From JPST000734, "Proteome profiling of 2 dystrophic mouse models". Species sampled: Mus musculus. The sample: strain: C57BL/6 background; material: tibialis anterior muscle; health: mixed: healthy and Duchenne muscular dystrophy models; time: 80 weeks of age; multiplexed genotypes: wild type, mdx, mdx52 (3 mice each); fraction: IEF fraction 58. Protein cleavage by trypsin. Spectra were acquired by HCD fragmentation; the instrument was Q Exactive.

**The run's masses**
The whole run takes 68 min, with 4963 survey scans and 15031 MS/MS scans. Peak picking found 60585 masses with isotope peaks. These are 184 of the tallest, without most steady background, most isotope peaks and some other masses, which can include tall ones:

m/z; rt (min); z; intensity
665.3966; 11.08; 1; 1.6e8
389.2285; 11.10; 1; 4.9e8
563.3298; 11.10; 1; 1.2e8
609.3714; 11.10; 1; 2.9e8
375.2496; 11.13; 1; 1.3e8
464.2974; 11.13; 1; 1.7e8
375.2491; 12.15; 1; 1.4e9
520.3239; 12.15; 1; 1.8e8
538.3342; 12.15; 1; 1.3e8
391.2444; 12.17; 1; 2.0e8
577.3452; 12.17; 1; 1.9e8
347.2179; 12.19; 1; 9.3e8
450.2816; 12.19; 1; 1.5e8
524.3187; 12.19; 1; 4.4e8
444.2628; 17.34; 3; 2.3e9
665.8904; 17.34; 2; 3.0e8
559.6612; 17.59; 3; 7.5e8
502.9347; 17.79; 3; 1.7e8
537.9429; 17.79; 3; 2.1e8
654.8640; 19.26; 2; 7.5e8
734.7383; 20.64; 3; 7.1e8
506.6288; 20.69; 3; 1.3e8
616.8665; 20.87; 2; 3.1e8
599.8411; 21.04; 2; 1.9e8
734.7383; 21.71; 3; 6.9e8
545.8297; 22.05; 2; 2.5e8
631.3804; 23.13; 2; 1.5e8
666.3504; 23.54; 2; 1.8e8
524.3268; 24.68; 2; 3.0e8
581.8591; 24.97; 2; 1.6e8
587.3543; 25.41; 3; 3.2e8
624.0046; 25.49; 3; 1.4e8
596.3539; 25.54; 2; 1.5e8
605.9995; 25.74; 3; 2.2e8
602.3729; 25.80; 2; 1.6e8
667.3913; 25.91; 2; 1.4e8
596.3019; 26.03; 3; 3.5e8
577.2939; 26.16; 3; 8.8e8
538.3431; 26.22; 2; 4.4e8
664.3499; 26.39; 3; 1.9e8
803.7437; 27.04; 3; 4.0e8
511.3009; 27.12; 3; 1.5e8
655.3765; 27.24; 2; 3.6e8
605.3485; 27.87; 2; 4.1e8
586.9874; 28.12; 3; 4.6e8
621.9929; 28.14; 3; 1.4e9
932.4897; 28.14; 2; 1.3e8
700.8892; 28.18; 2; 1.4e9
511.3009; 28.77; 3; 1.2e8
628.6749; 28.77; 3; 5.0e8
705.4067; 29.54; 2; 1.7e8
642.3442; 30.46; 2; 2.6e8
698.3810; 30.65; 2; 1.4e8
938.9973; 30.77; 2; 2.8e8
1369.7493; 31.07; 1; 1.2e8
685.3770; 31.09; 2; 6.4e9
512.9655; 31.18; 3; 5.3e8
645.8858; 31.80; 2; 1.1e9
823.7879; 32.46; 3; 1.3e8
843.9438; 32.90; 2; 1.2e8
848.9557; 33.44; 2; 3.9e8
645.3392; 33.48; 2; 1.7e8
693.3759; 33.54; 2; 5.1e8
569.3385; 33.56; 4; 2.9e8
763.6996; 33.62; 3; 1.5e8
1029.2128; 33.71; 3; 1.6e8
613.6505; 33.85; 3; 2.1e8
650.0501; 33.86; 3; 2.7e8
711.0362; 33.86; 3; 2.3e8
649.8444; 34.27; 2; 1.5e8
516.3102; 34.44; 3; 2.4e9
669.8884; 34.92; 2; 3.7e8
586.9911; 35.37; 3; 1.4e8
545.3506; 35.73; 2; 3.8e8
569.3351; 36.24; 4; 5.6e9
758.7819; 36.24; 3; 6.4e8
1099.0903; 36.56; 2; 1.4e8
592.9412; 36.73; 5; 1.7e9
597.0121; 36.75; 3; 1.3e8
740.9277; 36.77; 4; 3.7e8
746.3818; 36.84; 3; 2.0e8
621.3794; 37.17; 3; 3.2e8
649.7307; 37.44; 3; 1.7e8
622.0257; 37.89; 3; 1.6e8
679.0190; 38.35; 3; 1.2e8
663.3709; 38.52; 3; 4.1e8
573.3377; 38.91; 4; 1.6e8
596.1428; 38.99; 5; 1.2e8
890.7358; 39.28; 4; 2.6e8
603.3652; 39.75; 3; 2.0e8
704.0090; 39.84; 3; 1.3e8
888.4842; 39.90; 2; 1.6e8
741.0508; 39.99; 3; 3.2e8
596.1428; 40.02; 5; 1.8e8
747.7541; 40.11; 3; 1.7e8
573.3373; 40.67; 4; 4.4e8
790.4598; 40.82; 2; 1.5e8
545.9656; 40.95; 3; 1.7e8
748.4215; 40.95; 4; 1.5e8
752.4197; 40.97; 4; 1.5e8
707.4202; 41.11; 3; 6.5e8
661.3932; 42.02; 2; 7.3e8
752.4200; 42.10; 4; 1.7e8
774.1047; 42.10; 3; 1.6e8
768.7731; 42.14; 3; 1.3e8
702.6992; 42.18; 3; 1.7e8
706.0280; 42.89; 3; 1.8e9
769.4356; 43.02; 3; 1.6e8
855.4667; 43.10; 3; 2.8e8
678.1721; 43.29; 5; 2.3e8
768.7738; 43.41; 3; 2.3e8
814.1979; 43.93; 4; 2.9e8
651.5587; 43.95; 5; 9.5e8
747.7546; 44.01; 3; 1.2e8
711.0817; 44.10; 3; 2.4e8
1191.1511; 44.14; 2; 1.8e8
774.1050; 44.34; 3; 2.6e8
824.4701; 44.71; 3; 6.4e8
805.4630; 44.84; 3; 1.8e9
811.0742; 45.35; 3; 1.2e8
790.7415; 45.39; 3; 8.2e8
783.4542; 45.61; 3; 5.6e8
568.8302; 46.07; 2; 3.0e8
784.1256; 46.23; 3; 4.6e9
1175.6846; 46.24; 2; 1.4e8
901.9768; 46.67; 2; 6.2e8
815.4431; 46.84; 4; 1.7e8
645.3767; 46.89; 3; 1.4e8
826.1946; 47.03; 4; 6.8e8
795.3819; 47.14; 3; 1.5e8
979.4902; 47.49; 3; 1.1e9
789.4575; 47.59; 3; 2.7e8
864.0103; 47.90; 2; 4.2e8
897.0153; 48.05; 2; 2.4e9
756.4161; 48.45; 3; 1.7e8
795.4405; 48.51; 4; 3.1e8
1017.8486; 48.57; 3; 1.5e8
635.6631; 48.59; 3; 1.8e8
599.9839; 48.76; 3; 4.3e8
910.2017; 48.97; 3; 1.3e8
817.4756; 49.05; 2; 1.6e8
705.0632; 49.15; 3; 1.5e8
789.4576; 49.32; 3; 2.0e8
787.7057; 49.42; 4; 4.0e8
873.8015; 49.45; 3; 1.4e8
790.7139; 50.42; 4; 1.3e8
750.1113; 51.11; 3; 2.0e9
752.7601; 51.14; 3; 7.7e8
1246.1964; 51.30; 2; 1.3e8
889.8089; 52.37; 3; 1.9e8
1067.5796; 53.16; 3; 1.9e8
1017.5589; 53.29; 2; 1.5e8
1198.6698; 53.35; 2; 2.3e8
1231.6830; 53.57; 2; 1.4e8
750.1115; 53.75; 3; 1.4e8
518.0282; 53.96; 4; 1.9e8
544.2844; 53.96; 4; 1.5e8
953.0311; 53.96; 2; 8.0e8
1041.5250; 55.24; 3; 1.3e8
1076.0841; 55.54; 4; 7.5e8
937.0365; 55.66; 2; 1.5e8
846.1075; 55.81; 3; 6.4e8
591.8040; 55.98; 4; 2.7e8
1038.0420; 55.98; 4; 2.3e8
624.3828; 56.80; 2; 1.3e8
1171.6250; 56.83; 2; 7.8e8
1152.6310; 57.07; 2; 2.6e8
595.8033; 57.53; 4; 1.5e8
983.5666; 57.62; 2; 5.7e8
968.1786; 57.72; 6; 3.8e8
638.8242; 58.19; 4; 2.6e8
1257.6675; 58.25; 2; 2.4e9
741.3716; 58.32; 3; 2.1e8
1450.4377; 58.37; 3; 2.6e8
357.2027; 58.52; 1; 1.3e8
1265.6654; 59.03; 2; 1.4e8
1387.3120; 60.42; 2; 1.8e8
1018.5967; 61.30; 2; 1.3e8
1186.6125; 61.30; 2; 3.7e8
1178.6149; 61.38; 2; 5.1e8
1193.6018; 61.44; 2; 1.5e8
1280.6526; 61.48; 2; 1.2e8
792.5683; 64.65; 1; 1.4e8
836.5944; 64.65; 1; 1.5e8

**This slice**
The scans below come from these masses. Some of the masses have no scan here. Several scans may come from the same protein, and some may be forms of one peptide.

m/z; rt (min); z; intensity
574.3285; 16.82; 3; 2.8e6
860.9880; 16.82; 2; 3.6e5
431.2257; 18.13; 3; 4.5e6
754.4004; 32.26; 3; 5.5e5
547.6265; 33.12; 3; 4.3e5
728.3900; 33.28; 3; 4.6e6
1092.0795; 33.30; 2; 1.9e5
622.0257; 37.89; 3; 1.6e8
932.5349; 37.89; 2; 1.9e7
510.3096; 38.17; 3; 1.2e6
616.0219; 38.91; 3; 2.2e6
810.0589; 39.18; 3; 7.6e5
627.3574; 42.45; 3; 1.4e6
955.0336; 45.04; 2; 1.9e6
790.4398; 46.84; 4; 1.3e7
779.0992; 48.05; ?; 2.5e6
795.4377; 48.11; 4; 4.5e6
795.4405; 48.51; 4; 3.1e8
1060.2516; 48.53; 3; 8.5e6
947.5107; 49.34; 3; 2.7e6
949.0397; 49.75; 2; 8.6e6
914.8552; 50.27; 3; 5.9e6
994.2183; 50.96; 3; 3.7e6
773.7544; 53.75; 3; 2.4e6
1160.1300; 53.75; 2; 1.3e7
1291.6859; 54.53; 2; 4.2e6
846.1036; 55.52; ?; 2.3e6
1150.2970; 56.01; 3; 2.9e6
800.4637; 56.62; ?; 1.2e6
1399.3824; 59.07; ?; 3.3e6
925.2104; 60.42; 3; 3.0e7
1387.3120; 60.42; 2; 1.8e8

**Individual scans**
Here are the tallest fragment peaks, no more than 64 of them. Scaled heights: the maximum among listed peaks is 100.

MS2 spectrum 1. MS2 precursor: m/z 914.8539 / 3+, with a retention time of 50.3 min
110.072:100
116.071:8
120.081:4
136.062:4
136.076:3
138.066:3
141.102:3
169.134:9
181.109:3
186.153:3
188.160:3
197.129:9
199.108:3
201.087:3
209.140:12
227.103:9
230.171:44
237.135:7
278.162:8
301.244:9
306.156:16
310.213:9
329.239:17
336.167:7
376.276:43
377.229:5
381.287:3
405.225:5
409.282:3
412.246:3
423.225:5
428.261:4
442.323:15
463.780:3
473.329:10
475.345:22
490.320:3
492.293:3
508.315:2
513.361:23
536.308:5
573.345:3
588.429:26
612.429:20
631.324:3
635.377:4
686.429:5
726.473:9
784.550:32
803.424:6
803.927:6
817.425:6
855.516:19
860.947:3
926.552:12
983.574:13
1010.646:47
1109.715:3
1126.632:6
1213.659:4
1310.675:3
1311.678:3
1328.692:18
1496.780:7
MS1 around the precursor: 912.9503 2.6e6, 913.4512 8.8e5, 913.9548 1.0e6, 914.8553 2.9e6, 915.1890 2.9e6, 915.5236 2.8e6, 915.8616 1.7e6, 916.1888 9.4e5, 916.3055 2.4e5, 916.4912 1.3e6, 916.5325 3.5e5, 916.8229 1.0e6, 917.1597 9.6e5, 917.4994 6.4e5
Best match: (tmt)-VLAVNEAGE(me)SDPAHVPEPVLVK(tmt)
Estimated probability: 90%
Peak assignments:
imm H 110.07
internal VP-CO 169.13
internal VP 197.13
internal PE-CO 199.11
internal EA 201.09
internal HV-CO 209.14
internal PE 227.10
whole tag 230.17
internal HV 237.14
a1 301.24
internal PAH 306.16
internal PVL 310.21
b1 329.24
y1 376.28
internal PAHV 405.23
internal PVLV 409.28
internal VPEP 423.23
b2 442.32
y2 475.35
b3 513.36
internal PEPVL 536.31
y3 588.43
b4 612.43
internal PAHVPE 631.32
internal PEPVLV 635.38
b5 726.47
y5 784.55
b14 2+ 817.43
b6 855.52
b7 926.55
b8 983.57
y7 1010.65
y8 1109.72
b9 1126.63
b10 1213.66
b11-H2O 1310.68
b11-H2O M+1 1311.68
b11 1328.69
b13 1496.78

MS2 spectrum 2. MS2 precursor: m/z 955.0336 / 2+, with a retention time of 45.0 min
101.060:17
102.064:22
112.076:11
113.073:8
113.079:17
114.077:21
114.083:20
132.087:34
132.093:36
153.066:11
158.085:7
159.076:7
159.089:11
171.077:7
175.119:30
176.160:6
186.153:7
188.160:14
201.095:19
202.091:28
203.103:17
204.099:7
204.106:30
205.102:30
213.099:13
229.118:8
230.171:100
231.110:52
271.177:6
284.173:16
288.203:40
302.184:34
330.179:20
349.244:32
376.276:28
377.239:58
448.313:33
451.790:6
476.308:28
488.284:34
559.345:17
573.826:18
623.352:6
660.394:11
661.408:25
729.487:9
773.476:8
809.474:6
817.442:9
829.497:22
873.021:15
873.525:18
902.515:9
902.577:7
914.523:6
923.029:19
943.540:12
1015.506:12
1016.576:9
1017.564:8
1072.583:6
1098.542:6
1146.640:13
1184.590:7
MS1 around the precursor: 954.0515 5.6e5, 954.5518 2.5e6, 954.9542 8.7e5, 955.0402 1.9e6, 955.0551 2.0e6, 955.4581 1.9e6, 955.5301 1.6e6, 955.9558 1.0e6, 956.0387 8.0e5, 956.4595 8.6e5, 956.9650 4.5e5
Best match: (tmt)-FVM(ox)TIENPAGK(succ)K(tmt)
Estimated probability: 85%
Peak assignments:
whole tag 230.17
a1 349.24
y1 376.28
b1 377.24
a2 448.31
b2 476.31
b3-CH4SO 559.35
b4-CH4SO 660.39
y3 661.41
b5-CH4SO 773.48
y5 829.50
b6-CH4SO 902.52
p-CH4SO 2+ 923.03
y6 943.54
y7 1072.58

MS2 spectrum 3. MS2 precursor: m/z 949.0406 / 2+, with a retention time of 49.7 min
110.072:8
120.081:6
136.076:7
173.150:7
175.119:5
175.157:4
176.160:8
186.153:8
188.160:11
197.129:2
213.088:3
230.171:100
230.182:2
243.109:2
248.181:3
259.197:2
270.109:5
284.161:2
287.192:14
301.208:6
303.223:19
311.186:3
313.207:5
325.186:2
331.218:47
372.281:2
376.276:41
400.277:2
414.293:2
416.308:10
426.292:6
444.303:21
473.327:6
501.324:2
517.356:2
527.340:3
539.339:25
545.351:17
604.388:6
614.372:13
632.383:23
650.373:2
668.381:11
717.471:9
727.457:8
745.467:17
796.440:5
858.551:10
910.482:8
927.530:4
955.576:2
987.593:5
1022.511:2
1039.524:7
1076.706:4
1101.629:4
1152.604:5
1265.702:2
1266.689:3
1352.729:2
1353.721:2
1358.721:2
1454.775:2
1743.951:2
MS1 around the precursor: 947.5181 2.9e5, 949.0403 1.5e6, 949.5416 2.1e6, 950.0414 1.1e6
Best match: (tmt)-TITSLIENQEYK(tmt)
Estimated probability: 99%
Peak assignments:
imm Y 136.08
whole tag 230.17
internal NQ 243.11
a1 303.22
b1 331.22
y1 376.28
a2 416.31
b2-H2O 426.29
b2 444.30
a3 517.36
b3-H2O 527.34
y2 539.34
b3 545.35
a4 604.39
b4-H2O 614.37
b4 632.38
y3-H2O 650.37
y3 668.38
a5 717.47
b5-H2O 727.46
b5 745.47
y4 796.44
b6 858.55
y5 910.48
b7 987.59
y6 1039.52
b8 1101.63
y7 1152.60
y8 1265.70
y9 1352.73
y9 M+1 1353.72

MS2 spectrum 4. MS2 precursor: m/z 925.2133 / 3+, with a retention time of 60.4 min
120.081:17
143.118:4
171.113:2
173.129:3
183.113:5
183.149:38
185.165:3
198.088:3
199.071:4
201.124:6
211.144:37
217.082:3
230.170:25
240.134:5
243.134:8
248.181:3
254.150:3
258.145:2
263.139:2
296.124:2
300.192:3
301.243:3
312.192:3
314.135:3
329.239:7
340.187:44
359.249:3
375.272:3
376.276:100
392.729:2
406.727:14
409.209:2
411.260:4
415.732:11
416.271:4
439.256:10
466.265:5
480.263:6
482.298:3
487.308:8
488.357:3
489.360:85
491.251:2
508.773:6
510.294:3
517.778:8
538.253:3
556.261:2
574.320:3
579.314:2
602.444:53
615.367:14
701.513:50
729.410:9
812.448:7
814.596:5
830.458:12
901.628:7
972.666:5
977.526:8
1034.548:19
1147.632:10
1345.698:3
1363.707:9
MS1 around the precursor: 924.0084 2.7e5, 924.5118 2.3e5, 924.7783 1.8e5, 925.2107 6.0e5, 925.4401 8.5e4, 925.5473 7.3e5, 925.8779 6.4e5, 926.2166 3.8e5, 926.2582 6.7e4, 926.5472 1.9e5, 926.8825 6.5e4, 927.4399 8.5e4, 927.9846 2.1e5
Best match: (tmt)-VSAQNTFGISEPLEVASIVIIK(tmt)
Estimated probability: 99%
Peak assignments:
imm F 120.08
internal GI-CO 143.12
internal GI 171.11
internal IS-CO 173.13
internal IS-H2O 183.11
internal PL-CO 183.15
internal SE-H2O 199.07
internal IS 201.12
internal PL 211.14
internal SE 217.08
whole tag 230.17
internal GIS-H2O 240.13
internal LE 243.13
internal GIS 258.15
internal SEP-H2O 296.12
internal SIV 300.19
a1 301.24
internal SEP 314.14
b1 329.24
internal EPL 340.19
y1-NH3 359.25
y1 376.28
b2 416.27
internal PLEV 439.26
b3 487.31
y2 489.36
internal PLEVA 510.29
y3 602.44
b4 615.37
y4 701.51
b5 729.41
b6-H2O 812.45
y5 814.60
b6 830.46
y6 901.63
y7 972.67
b7 977.53
b8 1034.55
b9 1147.63
b11-H2O 1345.70
b11 1363.71

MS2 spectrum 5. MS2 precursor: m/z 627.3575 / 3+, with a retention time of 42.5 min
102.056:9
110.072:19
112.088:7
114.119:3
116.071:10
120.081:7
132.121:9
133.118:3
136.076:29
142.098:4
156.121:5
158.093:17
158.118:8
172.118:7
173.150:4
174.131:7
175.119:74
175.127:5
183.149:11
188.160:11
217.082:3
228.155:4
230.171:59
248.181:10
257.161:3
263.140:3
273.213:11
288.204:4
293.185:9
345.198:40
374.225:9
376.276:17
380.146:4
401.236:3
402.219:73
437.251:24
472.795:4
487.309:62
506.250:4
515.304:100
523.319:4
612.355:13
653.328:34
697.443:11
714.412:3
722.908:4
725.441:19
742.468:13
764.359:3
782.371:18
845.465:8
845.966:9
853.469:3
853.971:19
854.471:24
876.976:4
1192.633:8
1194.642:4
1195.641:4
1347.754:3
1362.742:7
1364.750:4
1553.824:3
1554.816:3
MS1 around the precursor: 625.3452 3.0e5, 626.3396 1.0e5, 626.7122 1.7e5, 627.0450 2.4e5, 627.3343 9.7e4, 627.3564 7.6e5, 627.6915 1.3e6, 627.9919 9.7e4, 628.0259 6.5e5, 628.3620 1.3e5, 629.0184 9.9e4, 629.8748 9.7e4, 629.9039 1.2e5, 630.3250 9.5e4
Best match: (tmt)-DGLP(ox)LK(tmt)ESEYVR
Estimated probability: 55%
Peak assignments:
imm E 102.06
imm R-NH3 112.09
imm Y 136.08
y1-NH3 158.09
y1 175.12
internal ES 217.08
whole tag 230.17
y2-NH3 257.16
internal YV 263.14
b1 345.20
a2 374.23
internal SEY 380.15
b2 402.22
y3 437.25
a3 487.31
b3 515.30
y5 653.33
y6-H2O 764.36
y6 782.37
b11 2+ 853.47
y9-H2O 1347.75

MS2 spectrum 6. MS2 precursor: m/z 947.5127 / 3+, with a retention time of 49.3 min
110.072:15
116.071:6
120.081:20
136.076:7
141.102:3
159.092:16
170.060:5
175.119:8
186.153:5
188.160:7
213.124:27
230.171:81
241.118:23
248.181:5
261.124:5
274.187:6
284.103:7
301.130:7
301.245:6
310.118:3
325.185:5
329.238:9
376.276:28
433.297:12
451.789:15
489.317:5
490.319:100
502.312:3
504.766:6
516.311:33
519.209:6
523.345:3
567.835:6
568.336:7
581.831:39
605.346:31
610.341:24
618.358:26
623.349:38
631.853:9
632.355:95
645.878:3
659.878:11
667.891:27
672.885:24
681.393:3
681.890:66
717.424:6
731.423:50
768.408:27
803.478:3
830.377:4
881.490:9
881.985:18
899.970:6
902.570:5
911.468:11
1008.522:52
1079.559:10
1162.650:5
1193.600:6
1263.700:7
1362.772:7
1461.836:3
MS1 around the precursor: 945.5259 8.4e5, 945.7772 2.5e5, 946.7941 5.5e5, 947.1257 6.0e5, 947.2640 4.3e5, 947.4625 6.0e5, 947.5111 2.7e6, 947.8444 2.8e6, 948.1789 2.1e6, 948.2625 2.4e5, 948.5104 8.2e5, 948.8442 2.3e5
Best match: (tmt)-VSK(tmt)EEMTVVWNAPE(me)YDGGK(tmt)
Estimated probability: 90%
Peak assignments:
imm Y 136.08
imm W 159.09
internal PE(me)-CO 213.12
whole tag 230.17
internal PE(me) 241.12
internal WN 301.13
a1 301.25
b1 329.24
y1 376.28
y2 433.30
b4 2+ 451.79
y3 490.32
y7 2+ 504.77
b5 2+ 516.31
internal PE(me)YD 519.21
b6 2+ 581.83
y4 605.35
b7-H2O 2+ 623.35
b7 2+ 632.36
b8-H2O 2+ 672.89
b8 2+ 681.89
b9 2+ 731.42
y5 768.41
b11 2+ 881.49
b11 2+ M+1 881.99
b4 902.57
y6 911.47
y7 1008.52
y8 1079.56
b6 1162.65
y9 1193.60
b7 1263.70
b8 1362.77
b9 1461.84

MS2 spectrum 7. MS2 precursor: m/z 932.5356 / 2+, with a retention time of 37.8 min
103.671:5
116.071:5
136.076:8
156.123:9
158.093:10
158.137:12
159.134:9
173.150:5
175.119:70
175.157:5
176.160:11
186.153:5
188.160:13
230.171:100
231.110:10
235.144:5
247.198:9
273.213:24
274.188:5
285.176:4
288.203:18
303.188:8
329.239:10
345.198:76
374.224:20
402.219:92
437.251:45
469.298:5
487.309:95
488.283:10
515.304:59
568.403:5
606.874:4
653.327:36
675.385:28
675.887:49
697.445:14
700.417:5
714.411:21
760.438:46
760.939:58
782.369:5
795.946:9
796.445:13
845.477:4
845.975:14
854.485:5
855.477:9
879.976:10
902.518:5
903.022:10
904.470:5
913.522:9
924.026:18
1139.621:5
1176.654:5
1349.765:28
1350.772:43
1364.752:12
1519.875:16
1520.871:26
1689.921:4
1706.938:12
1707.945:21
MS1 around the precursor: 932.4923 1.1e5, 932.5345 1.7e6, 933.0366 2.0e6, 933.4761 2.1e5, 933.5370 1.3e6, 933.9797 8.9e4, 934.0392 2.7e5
Best match: (tmt)-DGLPLK(tmt)ESEYVR
Estimated probability: 99%
Peak assignments:
imm Y 136.08
y1-NH3 158.09
y1 175.12
whole tag 230.17
y2 274.19
b1 345.20
a2 374.22
b2 402.22
y3 437.25
a3 487.31
b3 515.30
internal PLK(tmt) 568.40
y5 653.33
y9 2+ 675.39
internal PLK(tmt)E 697.45
b9 2+ 714.41
y11 2+ 760.44
y11 2+ M+1 760.94
y6 782.37
b10 2+ 795.95
b10 2+ M+1 796.45
b11 2+ 845.48
internal PLK(tmt)ESE 913.52
p-NH3 2+ 924.03
y7 1139.62
y9 1349.77
y9 M+1 1350.77
y11 1519.88
y11 M+1 1520.87

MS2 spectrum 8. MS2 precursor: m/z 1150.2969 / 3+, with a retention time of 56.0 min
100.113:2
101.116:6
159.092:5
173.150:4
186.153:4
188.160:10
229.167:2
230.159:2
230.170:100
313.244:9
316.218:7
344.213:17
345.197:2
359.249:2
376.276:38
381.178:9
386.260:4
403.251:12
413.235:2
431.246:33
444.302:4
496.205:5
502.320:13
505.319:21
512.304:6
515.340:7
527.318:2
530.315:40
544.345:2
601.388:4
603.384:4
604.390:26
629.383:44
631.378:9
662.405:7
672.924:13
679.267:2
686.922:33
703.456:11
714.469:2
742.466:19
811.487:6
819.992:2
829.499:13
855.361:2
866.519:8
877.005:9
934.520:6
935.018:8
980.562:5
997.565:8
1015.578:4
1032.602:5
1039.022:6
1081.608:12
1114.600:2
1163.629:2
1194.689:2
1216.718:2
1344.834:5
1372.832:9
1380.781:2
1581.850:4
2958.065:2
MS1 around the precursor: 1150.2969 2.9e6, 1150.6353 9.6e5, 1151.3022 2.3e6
Best match: (tmt)-NSVVISWK(tmt)PPADDGGSWITNYVVEK(tmt)
Estimated probability: 99%
Peak assignments:
imm W 159.09
whole tag 230.17
a1 316.22
b1 344.21
y1-NH3 359.25
y1 376.28
internal PPAD 381.18
a2 403.25
b2-H2O 413.24
b2 431.25
internal PPADD 496.21
a3 502.32
y2 505.32
b3-H2O 512.30
b3 530.32
internal WK(tmt) 544.35
a4 601.39
y3 604.39
b4 629.38
internal SWK(tmt) 631.38
b8 2+ 686.92
y4 703.46
a5 714.47
b5 742.47
b6-H2O 811.49
b6 829.50
y5 866.52
b12 2+ 877.01
b13 2+ 934.52
b13 2+ M+1 935.02
y6 980.56
b7-H2O 997.57
b7 1015.58
y17 2+ 1039.02
y7 1081.61
y8 1194.69
a8 1344.83
b8 1372.83
y9 1380.78
y12 1581.85

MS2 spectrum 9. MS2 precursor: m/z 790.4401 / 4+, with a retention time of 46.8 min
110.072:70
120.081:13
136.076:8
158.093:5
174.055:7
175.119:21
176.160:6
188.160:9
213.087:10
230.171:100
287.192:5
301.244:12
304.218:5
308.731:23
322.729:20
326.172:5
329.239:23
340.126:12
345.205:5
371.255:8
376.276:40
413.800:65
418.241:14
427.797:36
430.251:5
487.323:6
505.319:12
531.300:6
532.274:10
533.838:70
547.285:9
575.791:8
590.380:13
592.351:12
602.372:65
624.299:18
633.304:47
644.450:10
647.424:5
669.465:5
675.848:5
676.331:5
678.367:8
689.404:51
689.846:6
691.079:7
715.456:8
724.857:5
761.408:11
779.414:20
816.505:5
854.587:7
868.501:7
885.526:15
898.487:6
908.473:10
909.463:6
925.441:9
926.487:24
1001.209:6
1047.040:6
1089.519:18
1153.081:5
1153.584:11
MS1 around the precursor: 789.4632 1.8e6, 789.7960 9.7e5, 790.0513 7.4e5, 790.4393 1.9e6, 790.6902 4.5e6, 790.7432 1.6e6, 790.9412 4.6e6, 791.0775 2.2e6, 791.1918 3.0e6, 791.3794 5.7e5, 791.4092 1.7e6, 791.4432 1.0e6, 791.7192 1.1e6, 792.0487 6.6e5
Best match: (tmt)-GK(tmt)PIPDIIW(diox)SK(tmt)DGNELEETAAR
Estimated probability: 85%
Peak assignments:
y1-NH3 158.09
y1 175.12
whole tag 230.17
b1 287.19
b2 2+ 322.73
internal IPD 326.17
b3 2+ 371.26
y4 418.24
b4 2+ 427.80
internal IIW(diox)S 532.27
b6 2+ 533.84
y5 547.29
b7 2+ 590.38
b2 644.45
y6 676.33
b4 854.59
y14-NH3 2+ 925.44
y16 2+ 1047.04
y10 1089.52
y18 2+ 1153.08
y18 2+ M+1 1153.58

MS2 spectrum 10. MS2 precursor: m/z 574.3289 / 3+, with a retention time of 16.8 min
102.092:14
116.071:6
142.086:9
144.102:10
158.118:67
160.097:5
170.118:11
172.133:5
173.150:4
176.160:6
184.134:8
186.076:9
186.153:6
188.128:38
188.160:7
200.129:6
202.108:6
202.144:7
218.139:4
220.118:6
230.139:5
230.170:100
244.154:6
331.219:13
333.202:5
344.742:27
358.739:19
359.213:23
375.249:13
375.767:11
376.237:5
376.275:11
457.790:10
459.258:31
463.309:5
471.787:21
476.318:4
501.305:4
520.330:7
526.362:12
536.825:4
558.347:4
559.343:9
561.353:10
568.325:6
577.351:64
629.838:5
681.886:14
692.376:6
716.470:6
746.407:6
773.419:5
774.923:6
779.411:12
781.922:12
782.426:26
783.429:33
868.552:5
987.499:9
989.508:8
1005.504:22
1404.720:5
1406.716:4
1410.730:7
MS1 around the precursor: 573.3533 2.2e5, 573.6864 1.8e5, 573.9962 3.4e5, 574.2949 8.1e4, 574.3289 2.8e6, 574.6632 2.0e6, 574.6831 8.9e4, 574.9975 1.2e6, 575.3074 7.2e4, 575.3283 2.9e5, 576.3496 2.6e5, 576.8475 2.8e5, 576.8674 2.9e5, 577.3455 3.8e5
Best match: (tmt)-EK(tmt)PESDGGSK(tmt)
Estimated probability: 99%
Peak assignments:
whole tag 230.17
a1 331.22
b2 2+ 358.74
b1 359.21
y1 376.28
y2 463.31
b4 2+ 471.79
y3 520.33
y4-H2O 559.34
p-H2O 3+ 568.33
y4 577.35
b8 2+ 629.84
y9 2+ 681.89
y5 692.38
b2 716.47
y6 779.41
y8-H2O 987.50
y8 1005.50

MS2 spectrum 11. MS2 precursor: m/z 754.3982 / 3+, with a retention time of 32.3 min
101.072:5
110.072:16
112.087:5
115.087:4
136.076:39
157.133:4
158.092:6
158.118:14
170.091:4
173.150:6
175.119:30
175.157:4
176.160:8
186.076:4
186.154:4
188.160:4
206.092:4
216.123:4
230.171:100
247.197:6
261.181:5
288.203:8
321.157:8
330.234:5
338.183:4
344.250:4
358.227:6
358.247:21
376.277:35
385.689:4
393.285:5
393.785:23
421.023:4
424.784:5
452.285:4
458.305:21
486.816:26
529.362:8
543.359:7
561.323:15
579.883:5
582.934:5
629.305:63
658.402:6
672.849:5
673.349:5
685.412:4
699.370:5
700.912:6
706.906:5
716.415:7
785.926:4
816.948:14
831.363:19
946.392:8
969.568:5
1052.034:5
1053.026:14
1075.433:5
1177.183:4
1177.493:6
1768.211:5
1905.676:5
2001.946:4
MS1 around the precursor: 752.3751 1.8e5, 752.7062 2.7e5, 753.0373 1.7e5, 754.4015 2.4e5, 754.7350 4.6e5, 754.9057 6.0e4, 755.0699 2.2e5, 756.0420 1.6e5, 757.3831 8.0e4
Best match: (tmt)-QK(tmt)VTGLTEN(deam)SDYQYR
Estimated probability: 99%
Peak assignments:
imm Q 101.07
imm R-NH3 112.09
imm Y 136.08
y1-NH3 158.09
y1 175.12
whole tag 230.17
y2-NH3 321.16
a1 330.23
y2 338.18
b1 358.23
b2 2+ 358.25
b4 2+ 458.31
b5 2+ 486.82
b6 2+ 543.36
y4 629.31
b8 2+ 658.40
b9-H2O 2+ 706.91
b11 2+ 816.95
y6 831.36
y7 946.39
y8 1075.43

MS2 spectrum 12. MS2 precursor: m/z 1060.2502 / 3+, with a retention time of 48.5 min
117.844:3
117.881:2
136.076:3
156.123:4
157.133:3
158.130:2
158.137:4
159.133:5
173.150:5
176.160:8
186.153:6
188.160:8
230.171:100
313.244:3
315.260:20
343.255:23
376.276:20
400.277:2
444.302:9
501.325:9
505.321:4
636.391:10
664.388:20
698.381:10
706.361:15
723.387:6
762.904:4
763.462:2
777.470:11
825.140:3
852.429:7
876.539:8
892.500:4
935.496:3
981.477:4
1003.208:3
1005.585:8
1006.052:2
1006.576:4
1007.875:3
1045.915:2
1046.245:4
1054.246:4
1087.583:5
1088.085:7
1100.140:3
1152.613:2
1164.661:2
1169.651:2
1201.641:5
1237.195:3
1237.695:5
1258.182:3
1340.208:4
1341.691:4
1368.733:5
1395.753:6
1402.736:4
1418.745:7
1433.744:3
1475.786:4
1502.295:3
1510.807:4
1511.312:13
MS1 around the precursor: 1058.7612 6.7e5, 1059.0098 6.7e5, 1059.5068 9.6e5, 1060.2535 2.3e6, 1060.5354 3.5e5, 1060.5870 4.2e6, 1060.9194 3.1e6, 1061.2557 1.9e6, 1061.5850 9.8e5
Best match: (tmt)-ITGYIVEYK(tmt)EEGK(tmt)EEW(diox)EK(tmt)
Estimated probability: 90%
Peak assignments:
imm Y 136.08
whole tag 230.17
a1 315.26
b1 343.26
y1 376.28
b2 444.30
b3 501.33
y2 505.32
a4 636.39
b4 664.39
y7 2+ 698.38
y3-NH3 706.36
y3 723.39
y8 2+ 762.90
b9 2+ 763.46
b5 777.47
y4 852.43
b6 876.54
b11 2+ 892.50
y5 981.48
b7 1005.59
y10 2+ 1006.05
p-H2O 3+ 1054.25
y11 2+ 1087.58
y11 2+ M+1 1088.09
y13 2+ 1201.64
y14 2+ 1258.18
y7 1395.75
y17 2+ 1418.75

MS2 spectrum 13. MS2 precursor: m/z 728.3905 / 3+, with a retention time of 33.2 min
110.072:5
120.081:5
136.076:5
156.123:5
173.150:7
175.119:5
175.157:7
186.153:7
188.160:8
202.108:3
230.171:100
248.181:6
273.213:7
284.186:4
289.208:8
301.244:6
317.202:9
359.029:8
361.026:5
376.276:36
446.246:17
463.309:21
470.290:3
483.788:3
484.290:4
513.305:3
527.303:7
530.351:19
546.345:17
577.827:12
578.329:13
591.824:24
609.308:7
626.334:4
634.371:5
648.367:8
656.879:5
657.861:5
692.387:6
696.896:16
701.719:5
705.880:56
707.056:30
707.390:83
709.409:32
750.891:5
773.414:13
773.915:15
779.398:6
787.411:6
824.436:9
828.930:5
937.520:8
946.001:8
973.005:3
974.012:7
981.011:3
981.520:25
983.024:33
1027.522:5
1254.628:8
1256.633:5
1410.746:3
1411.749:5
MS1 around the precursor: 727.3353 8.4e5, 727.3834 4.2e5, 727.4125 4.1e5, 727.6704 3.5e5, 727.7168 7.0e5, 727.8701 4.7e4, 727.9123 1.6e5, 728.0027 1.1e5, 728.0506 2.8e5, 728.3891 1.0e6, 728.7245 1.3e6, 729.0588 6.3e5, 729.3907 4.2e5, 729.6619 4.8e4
Best match: (tmt)-SEYK(tmt)SELDYM(ox)SK(tmt)
Estimated probability: 99%
Peak assignments:
imm Y 136.08
whole tag 230.17
a1 289.21
b1 317.20
y1 376.28
b2 446.25
y2 463.31
b4 2+ 483.79
b5 2+ 527.30
y3-CH4SO 546.35
b6 2+ 591.82
b3 609.31
b7 2+ 648.37
b8 2+ 705.88
p-CH4SO 3+ 707.06
y4-CH4SO 709.41
y4 773.41
b9 2+ 787.41
y5-CH4SO 824.44
y6-CH4SO 937.52
b8 1410.75
b8 M+1 1411.75

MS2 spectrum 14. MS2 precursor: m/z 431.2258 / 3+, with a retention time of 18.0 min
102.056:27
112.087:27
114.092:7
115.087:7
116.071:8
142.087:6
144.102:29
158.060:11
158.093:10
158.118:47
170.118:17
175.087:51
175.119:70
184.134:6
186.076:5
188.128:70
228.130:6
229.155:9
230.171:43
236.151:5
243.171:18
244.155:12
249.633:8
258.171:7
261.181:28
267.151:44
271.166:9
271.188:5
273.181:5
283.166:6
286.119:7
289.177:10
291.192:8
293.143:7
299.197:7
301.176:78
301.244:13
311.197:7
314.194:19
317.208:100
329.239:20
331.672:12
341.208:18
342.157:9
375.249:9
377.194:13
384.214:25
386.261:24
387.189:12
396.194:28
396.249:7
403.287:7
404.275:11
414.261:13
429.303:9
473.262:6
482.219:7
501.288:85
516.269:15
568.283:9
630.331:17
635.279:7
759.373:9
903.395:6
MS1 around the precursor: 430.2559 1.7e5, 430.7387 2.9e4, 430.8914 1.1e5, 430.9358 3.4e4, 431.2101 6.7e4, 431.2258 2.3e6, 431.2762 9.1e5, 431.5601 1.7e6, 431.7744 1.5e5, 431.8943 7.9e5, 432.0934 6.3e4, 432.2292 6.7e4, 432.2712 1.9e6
Best match: (tmt)-VGDEEW(ox)RR
Estimated probability: 75%
Peak assignments:
imm E 102.06
imm R-NH3 112.09
y1-NH3 158.09
y1 175.12
whole tag 230.17
y3 2+ 267.15
a1 301.24
y2-NH3 314.19
b1 329.24
y4 2+ 331.67
b2 386.26
y5-H2O 2+ 387.19
y5 2+ 396.19
y7 2+ 482.22
b3 501.29
y3-NH3 516.27
b4 630.33
b5 759.37

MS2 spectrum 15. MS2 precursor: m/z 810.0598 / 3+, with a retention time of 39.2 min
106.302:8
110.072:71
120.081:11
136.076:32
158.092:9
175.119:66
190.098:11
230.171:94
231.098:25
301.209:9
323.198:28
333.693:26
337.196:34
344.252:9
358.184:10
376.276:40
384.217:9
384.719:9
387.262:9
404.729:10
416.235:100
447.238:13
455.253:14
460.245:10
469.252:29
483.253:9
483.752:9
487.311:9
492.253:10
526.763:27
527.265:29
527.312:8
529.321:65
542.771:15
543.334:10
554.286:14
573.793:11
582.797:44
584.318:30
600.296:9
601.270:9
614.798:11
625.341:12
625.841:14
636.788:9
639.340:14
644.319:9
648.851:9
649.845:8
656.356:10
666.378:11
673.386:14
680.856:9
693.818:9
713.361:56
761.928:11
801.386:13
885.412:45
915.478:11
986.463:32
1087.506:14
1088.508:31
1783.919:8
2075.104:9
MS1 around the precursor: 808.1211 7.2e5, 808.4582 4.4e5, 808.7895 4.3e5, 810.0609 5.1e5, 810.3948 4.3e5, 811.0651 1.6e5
Best match: (tmt)-RGTEYTM(ox)SGLTTGDEYVFR
Estimated probability: 99%
Peak assignments:
imm F 120.08
imm Y 136.08
y1-NH3 158.09
y1 175.12
whole tag 230.17
b4 2+ 337.20
b6-H2O 2+ 460.25
b6 2+ 469.25
b3-NH3 527.31
b7 2+ 542.77
y4 584.32
b9 2+ 614.80
b4-NH3 656.36
b4 673.39
y5 713.36
y7 885.41
y8 986.46
y9 1087.51

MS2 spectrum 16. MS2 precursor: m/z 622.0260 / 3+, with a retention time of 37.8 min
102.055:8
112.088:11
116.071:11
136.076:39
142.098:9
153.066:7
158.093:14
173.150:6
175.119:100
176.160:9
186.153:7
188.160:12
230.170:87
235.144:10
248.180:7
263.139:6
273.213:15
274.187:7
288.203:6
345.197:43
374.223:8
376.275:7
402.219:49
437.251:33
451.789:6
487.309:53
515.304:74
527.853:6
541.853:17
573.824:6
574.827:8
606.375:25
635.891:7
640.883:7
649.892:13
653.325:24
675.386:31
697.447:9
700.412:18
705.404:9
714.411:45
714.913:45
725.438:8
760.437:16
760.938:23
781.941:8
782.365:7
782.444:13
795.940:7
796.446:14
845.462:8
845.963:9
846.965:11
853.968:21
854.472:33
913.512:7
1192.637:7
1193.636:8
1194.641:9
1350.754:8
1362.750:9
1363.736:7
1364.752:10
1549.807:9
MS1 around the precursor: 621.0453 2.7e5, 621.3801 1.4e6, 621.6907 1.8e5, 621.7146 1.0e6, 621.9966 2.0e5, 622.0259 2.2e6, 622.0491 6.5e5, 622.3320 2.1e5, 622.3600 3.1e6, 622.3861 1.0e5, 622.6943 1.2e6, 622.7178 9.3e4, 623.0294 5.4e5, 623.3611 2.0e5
Same neutral mass as scan 7, at another charge and at about the same time. The peaks in common include that scan's b10 2+, y1, y2, y3, y5, y6, y9 2+ and y11 2+.
Best match: (tmt)-DGLPLK(tmt)ESEYVR
Estimated probability: 99%
Peak assignments:
imm E 102.06
imm R-NH3 112.09
imm Y 136.08
y1-NH3 158.09
y1 175.12
whole tag 230.17
internal YV-CO 235.14
internal YV 263.14
y2 274.19
b1 345.20
a2 374.22
b2 402.22
y3 437.25
a3 487.31
b3 515.30
b6 2+ 541.85
b7 2+ 606.38
b8-H2O 2+ 640.88
b8 2+ 649.89
y5 653.33
y9 2+ 675.39
a5 697.45
b9-H2O 2+ 705.40
b9 2+ 714.41
b9 2+ M+1 714.91
b5 725.44
y11 2+ 760.44
y11 2+ M+1 760.94
y6 782.37
b10 2+ 795.94
b10 2+ M+1 796.45

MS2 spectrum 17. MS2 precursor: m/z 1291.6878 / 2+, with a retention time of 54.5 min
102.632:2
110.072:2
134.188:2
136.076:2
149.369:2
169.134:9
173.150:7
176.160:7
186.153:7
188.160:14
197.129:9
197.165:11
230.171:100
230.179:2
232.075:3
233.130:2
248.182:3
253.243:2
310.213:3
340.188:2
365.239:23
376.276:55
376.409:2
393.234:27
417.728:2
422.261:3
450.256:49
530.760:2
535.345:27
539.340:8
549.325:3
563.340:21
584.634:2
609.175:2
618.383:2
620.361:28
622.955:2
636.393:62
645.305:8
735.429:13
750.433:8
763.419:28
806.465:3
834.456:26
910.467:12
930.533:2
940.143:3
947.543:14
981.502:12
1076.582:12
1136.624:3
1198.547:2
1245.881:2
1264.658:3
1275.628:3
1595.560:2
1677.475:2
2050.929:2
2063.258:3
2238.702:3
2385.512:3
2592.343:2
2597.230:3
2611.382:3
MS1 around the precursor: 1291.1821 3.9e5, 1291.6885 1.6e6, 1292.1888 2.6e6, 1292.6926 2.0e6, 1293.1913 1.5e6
Best match: (tmt)-YGIGE(me)ALESEPVIAC(cam)NPYK(tmt)
Estimated probability: 90%
Peak assignments:
imm Y 136.08
internal PV-CO 169.13
internal PV 197.13
whole tag 230.17
internal AC(cam) 232.08
internal PVI 310.21
a1 365.24
y1 376.28
b1 393.23
a2 422.26
b2 450.26
a3 535.35
y2 539.34
b3 563.34
y3-H2O 618.38
b4 620.36
y3 636.39
a5 735.43
y4 750.43
b5 763.42
a6 806.47
b6 834.46
y5 910.47
b7 947.54
y6 981.50
b8 1076.58

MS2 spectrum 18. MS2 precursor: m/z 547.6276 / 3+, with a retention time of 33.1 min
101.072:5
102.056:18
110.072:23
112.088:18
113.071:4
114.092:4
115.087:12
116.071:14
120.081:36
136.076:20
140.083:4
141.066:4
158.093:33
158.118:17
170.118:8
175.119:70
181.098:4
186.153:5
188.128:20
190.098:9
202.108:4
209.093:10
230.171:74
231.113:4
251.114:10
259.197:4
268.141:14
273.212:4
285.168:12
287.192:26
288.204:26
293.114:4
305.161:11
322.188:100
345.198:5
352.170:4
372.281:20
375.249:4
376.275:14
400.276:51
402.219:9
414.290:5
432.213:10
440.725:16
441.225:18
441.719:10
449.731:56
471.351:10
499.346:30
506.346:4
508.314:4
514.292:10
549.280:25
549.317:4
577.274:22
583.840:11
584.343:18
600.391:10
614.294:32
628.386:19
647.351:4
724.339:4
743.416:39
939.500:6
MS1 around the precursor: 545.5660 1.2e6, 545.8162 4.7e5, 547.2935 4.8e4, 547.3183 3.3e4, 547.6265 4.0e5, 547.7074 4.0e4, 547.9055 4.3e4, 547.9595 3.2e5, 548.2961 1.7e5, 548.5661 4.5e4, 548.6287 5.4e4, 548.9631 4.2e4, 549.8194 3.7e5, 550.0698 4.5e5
Best match: (tmt)-GLVEDQRYEFR
Estimated probability: 99%
Peak assignments:
imm Q 101.07
imm E 102.06
imm R-NH3 112.09
imm F 120.08
imm Y 136.08
y1-NH3 158.09
y1 175.12
whole tag 230.17
a1 259.20
internal QR 285.17
b1 287.19
internal YE 293.11
y2-NH3 305.16
y2 322.19
a2 372.28
b2 400.28
y6-H2O 2+ 440.73
y6 2+ 449.73
a3 471.35
b3 499.35
b7 2+ 514.29
internal QRYE 577.27
a4 600.39
y4 614.29
b4 628.39
b5 743.42

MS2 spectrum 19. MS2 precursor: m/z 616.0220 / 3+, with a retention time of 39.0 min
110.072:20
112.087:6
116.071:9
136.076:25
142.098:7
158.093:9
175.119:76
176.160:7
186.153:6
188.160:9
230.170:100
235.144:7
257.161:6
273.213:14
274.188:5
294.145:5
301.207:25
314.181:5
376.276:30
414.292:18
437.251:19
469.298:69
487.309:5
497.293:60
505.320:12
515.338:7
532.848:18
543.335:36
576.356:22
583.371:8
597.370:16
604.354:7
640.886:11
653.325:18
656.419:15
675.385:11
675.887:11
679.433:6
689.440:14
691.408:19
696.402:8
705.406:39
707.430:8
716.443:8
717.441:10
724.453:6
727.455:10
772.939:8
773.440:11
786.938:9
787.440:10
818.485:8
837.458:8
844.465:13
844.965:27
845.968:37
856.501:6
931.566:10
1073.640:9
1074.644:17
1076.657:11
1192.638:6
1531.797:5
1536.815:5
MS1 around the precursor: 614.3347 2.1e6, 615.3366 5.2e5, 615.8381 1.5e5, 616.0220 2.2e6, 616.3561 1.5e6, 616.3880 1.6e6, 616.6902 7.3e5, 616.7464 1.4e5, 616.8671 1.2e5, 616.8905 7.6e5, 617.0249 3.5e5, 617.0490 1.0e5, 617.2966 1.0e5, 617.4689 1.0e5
Relative to scan 16, this peptide measures about 18.01 Da lighter. The peaks in common include scan 16's y1, y2, y3, y5 and y9 2+. Shifted by that mass, divided by the ion's charge: that scan's b3 to 497.29, b5 to 707.43, b6 2+ to 532.85, b7 2+ to 597.37, b8 2+ to 640.89.
Best match: (tmt)-D(-h2o)GLPLK(tmt)ESEYVR
Estimated probability: 85%
Peak assignments:
imm R-NH3 112.09
imm Y 136.08
y1-NH3 158.09
y1 175.12
whole tag 230.17
y2-NH3 257.16
y2 274.19
y3 437.25
a3 469.30
b3 497.29
b6 2+ 532.85
b7 2+ 597.37
b8 2+ 640.89
y5 653.33
y9 2+ 675.39
y9 2+ M+1 675.89
a5 679.43
b9-H2O 2+ 696.40
b9 2+ 705.41
b5 707.43
b10 2+ 786.94
b10 2+ M+1 787.44

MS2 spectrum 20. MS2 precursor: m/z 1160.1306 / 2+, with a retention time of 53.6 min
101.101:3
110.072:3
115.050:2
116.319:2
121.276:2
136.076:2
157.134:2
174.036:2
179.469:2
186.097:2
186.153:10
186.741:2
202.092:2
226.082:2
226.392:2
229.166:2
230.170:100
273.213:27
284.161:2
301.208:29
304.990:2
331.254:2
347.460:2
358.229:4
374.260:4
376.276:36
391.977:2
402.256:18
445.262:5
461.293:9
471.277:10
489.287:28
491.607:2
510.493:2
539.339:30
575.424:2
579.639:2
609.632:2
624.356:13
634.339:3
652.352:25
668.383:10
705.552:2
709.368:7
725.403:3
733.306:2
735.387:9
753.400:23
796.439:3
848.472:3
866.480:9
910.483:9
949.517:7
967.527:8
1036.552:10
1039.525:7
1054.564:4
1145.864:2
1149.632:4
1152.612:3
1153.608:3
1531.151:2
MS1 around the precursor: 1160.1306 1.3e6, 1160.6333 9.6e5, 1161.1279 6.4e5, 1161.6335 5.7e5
Relative to scan 3, the neutral mass is about 422.18 Da heavier. The peaks in common include that scan's y1, y2, y3, y4, y5, y6 and y7. Moved by the same mass: scan 3's b1 to 753.40 (b5 here), b2 to 866.48 (b6 here), b3 to 967.53 (b7 here), b4 to 1054.56 (b8 here).
Best match: (tmt)-ATSYTITSLIENQEYK(tmt)
Estimated probability: 99%
Peak assignments:
imm Y 136.08
whole tag 230.17
a1 273.21
b1 301.21
a2 374.26
y1 376.28
b2 402.26
a3 461.29
b3-H2O 471.28
b3 489.29
y2 539.34
a4 624.36
b4-H2O 634.34
b4 652.35
y3 668.38
a5 725.40
b5-H2O 735.39
b5 753.40
y4 796.44
b6-H2O 848.47
b6 866.48
y5 910.48
b7-H2O 949.52
b7 967.53
b8-H2O 1036.55
y6 1039.53
b8 1054.56
b9-H2O 1149.63
y7 1152.61
y7 M+1 1153.61

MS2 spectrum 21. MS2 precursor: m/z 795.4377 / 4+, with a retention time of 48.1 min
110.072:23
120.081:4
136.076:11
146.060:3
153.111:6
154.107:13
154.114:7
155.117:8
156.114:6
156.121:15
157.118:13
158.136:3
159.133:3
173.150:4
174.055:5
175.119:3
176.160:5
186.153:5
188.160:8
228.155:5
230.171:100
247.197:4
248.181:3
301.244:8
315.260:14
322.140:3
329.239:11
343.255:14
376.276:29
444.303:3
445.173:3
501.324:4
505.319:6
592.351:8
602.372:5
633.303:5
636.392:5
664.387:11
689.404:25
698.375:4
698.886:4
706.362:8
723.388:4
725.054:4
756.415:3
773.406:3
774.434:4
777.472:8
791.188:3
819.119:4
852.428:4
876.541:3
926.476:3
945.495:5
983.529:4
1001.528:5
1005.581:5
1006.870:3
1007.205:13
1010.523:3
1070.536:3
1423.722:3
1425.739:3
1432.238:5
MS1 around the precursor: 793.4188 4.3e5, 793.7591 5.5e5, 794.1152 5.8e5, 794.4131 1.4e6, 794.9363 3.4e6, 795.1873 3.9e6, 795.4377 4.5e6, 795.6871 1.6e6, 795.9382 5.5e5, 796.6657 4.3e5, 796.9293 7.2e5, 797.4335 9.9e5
The same neutral mass as scan 12, at another charge and at about the same time. Shared peaks include that scan's b5, b6, b7, y1, y2, y3, y4 and y7 2+.
Best match: (tmt)-ITGYIVEYK(tmt)EEGK(tmt)EEW(diox)EK(tmt)
Estimated probability: 90%
Peak assignments:
imm Y 136.08
whole tag 230.17
a1 315.26
internal TGY 322.14
b1 343.26
y1 376.28
b2 444.30
b3 501.32
y2 505.32
a4 636.39
b4 664.39
y7 2+ 698.38
y3-NH3 706.36
y3 723.39
b5 777.47
p-NH3 4+ 791.19
y4 852.43
b6 876.54
b7 1005.58

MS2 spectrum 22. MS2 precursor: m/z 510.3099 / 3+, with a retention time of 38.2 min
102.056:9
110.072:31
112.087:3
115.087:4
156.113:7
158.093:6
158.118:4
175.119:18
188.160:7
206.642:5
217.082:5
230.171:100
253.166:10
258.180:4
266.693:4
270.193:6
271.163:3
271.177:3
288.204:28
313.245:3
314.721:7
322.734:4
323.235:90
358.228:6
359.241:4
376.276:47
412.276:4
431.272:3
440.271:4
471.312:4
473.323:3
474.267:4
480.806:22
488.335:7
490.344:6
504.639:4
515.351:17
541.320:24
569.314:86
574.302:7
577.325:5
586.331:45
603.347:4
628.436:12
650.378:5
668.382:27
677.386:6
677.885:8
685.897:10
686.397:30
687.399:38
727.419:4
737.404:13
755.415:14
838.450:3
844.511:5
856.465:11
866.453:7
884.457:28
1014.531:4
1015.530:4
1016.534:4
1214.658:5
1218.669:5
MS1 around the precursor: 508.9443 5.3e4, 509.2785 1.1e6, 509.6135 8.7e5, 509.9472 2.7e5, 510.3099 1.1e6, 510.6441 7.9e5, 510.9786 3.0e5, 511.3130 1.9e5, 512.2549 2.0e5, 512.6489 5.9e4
Best match: (tmt)-D(-h2o)LEVSEIRK(tmt)
Estimated probability: 85%
Peak assignments:
imm E 102.06
imm R-NH3 112.09
internal SE 217.08
whole tag 230.17
y2-NH3 2+ 258.18
y2 2+ 266.69
internal IR 270.19
y3-NH3 2+ 314.72
y3 2+ 323.24
y1 376.28
a2 412.28
y5 2+ 431.27
b2 440.27
y6 2+ 480.81
y2-NH3 515.35
a3 541.32
b3 569.31
b8 2+ 577.33
y3-NH3 628.44
b4-H2O 650.38
b4 668.38
a5 727.42
b5-H2O 737.40
b5 755.42
y5-NH3 844.51
a6 856.47
b6-H2O 866.45
b6 884.46

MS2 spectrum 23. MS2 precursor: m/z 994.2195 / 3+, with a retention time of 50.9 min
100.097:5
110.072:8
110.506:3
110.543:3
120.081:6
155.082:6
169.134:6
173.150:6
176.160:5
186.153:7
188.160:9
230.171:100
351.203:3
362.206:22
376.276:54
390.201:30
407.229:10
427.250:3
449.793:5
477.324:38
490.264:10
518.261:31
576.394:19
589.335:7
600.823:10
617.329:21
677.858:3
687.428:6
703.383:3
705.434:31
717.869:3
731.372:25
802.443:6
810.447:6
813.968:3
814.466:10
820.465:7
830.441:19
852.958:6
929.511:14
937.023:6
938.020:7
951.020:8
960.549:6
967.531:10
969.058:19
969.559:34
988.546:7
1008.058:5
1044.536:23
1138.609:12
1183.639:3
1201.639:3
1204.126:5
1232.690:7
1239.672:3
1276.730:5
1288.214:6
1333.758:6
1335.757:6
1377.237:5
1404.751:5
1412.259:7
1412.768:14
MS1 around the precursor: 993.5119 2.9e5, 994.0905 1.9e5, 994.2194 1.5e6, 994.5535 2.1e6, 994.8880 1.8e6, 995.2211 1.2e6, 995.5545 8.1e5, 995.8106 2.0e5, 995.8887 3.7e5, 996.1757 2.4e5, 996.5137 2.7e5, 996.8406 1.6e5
Best match: (tmt)-C(cam)QVNVVDRPGPPVGPVIFDEVTK(tmt)
Estimated probability: 99%
Peak assignments:
imm F 120.08
internal PG 155.08
whole tag 230.17
internal GPPV 351.20
a1 362.21
y1 376.28
b1 390.20
y2 477.32
a2 490.26
b2 518.26
y3 576.39
a3 589.34
b8 2+ 600.82
b3 617.33
b10 2+ 677.86
y4-H2O 687.43
y4 705.43
b11-NH3 2+ 717.87
b4 731.37
a5 802.44
y13 2+ 813.97
y5 820.47
b5 830.44
b14 2+ 852.96
b6 929.51
b16 2+ 951.02
y16-NH3 2+ 960.55
y6 967.53
y16 2+ 969.06
y16 2+ M+1 969.56
p-NH3 3+ 988.55
b7 1044.54
b19 2+ 1138.61
y9 1276.73
y10 1333.76

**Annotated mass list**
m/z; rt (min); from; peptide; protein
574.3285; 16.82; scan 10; (tmt)-EK(tmt)PESDGGSK(tmt); Ttn
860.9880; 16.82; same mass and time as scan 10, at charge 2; (tmt)-EK(tmt)PESDGGSK(tmt); Ttn
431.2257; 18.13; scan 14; (tmt)-VGDEEW(ox)RR (uncertain); Ttn, if the peptide is right
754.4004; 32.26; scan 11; (tmt)-QK(tmt)VTGLTEN(deam)SDYQYR; Ttn
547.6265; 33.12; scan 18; (tmt)-GLVEDQRYEFR; Ttn
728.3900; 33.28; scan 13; (tmt)-SEYK(tmt)SELDYM(ox)SK(tmt); Ttn
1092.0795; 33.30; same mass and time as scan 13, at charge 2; (tmt)-SEYK(tmt)SELDYM(ox)SK(tmt); Ttn
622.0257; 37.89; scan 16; (tmt)-DGLPLK(tmt)ESEYVR; Ttn
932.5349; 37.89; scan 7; (tmt)-DGLPLK(tmt)ESEYVR; Ttn
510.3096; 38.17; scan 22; (tmt)-D(-h2o)LEVSEIRK(tmt); Ttn
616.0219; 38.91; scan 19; (tmt)-D(-h2o)GLPLK(tmt)ESEYVR; Ttn
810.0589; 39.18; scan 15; (tmt)-RGTEYTM(ox)SGLTTGDEYVFR; Ttn
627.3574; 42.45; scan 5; (tmt)-DGLP(ox)LK(tmt)ESEYVR (uncertain); Ttn, if the peptide is right
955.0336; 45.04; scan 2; (tmt)-FVM(ox)TIENPAGK(succ)K(tmt); Ttn
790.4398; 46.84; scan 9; (tmt)-GK(tmt)PIPDIIW(diox)SK(tmt)DGNELEETAAR; Ttn
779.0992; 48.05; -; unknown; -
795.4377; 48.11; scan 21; (tmt)-ITGYIVEYK(tmt)EEGK(tmt)EEW(diox)EK(tmt); Ttn
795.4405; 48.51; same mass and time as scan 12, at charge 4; (tmt)-ITGYIVEYK(tmt)EEGK(tmt)EEW(diox)EK(tmt); Ttn
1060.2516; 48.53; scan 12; (tmt)-ITGYIVEYK(tmt)EEGK(tmt)EEW(diox)EK(tmt); Ttn
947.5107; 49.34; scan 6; (tmt)-VSK(tmt)EEMTVVWNAPE(me)YDGGK(tmt); Ttn
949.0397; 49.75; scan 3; (tmt)-TITSLIENQEYK(tmt); Ttn
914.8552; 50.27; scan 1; (tmt)-VLAVNEAGE(me)SDPAHVPEPVLVK(tmt); Ttn
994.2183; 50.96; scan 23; (tmt)-C(cam)QVNVVDRPGPPVGPVIFDEVTK(tmt); Ttn
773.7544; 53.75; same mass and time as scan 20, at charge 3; (tmt)-ATSYTITSLIENQEYK(tmt); Ttn
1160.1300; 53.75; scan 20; (tmt)-ATSYTITSLIENQEYK(tmt); Ttn
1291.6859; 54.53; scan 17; (tmt)-YGIGE(me)ALESEPVIAC(cam)NPYK(tmt); Ttn
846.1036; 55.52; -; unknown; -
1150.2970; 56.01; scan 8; (tmt)-NSVVISWK(tmt)PPADDGGSWITNYVVEK(tmt); Ttn
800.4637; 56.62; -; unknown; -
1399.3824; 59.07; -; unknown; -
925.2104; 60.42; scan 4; (tmt)-VSAQNTFGISEPLEVASIVIIK(tmt); Ttn
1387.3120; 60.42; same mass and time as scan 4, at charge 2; (tmt)-VSAQNTFGISEPLEVASIVIIK(tmt); Ttn

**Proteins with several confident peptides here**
- Scans 1, 2, 3, 4, 6, 7, 8, 9, 10, 11, 12, 13, 15, 16, 17, 18, 19, 20, 21, 22 and 23: 18 peptides of Titin (Ttn, A2ASS6). These scans cover residues 18241-18258, 18693-18715, 18978-18999, 19104-19112, 20196-20214, 22634-22645, 23602-23617, 26455-26465, 26522-26543, 26671-26689, 27106-27115, 27927-27945, 28914-28928, 29389-29400, 32527-32551, 32587-32608 and 34005-34016 of its 35213 residues. Scans 5 and 14 may belong here too.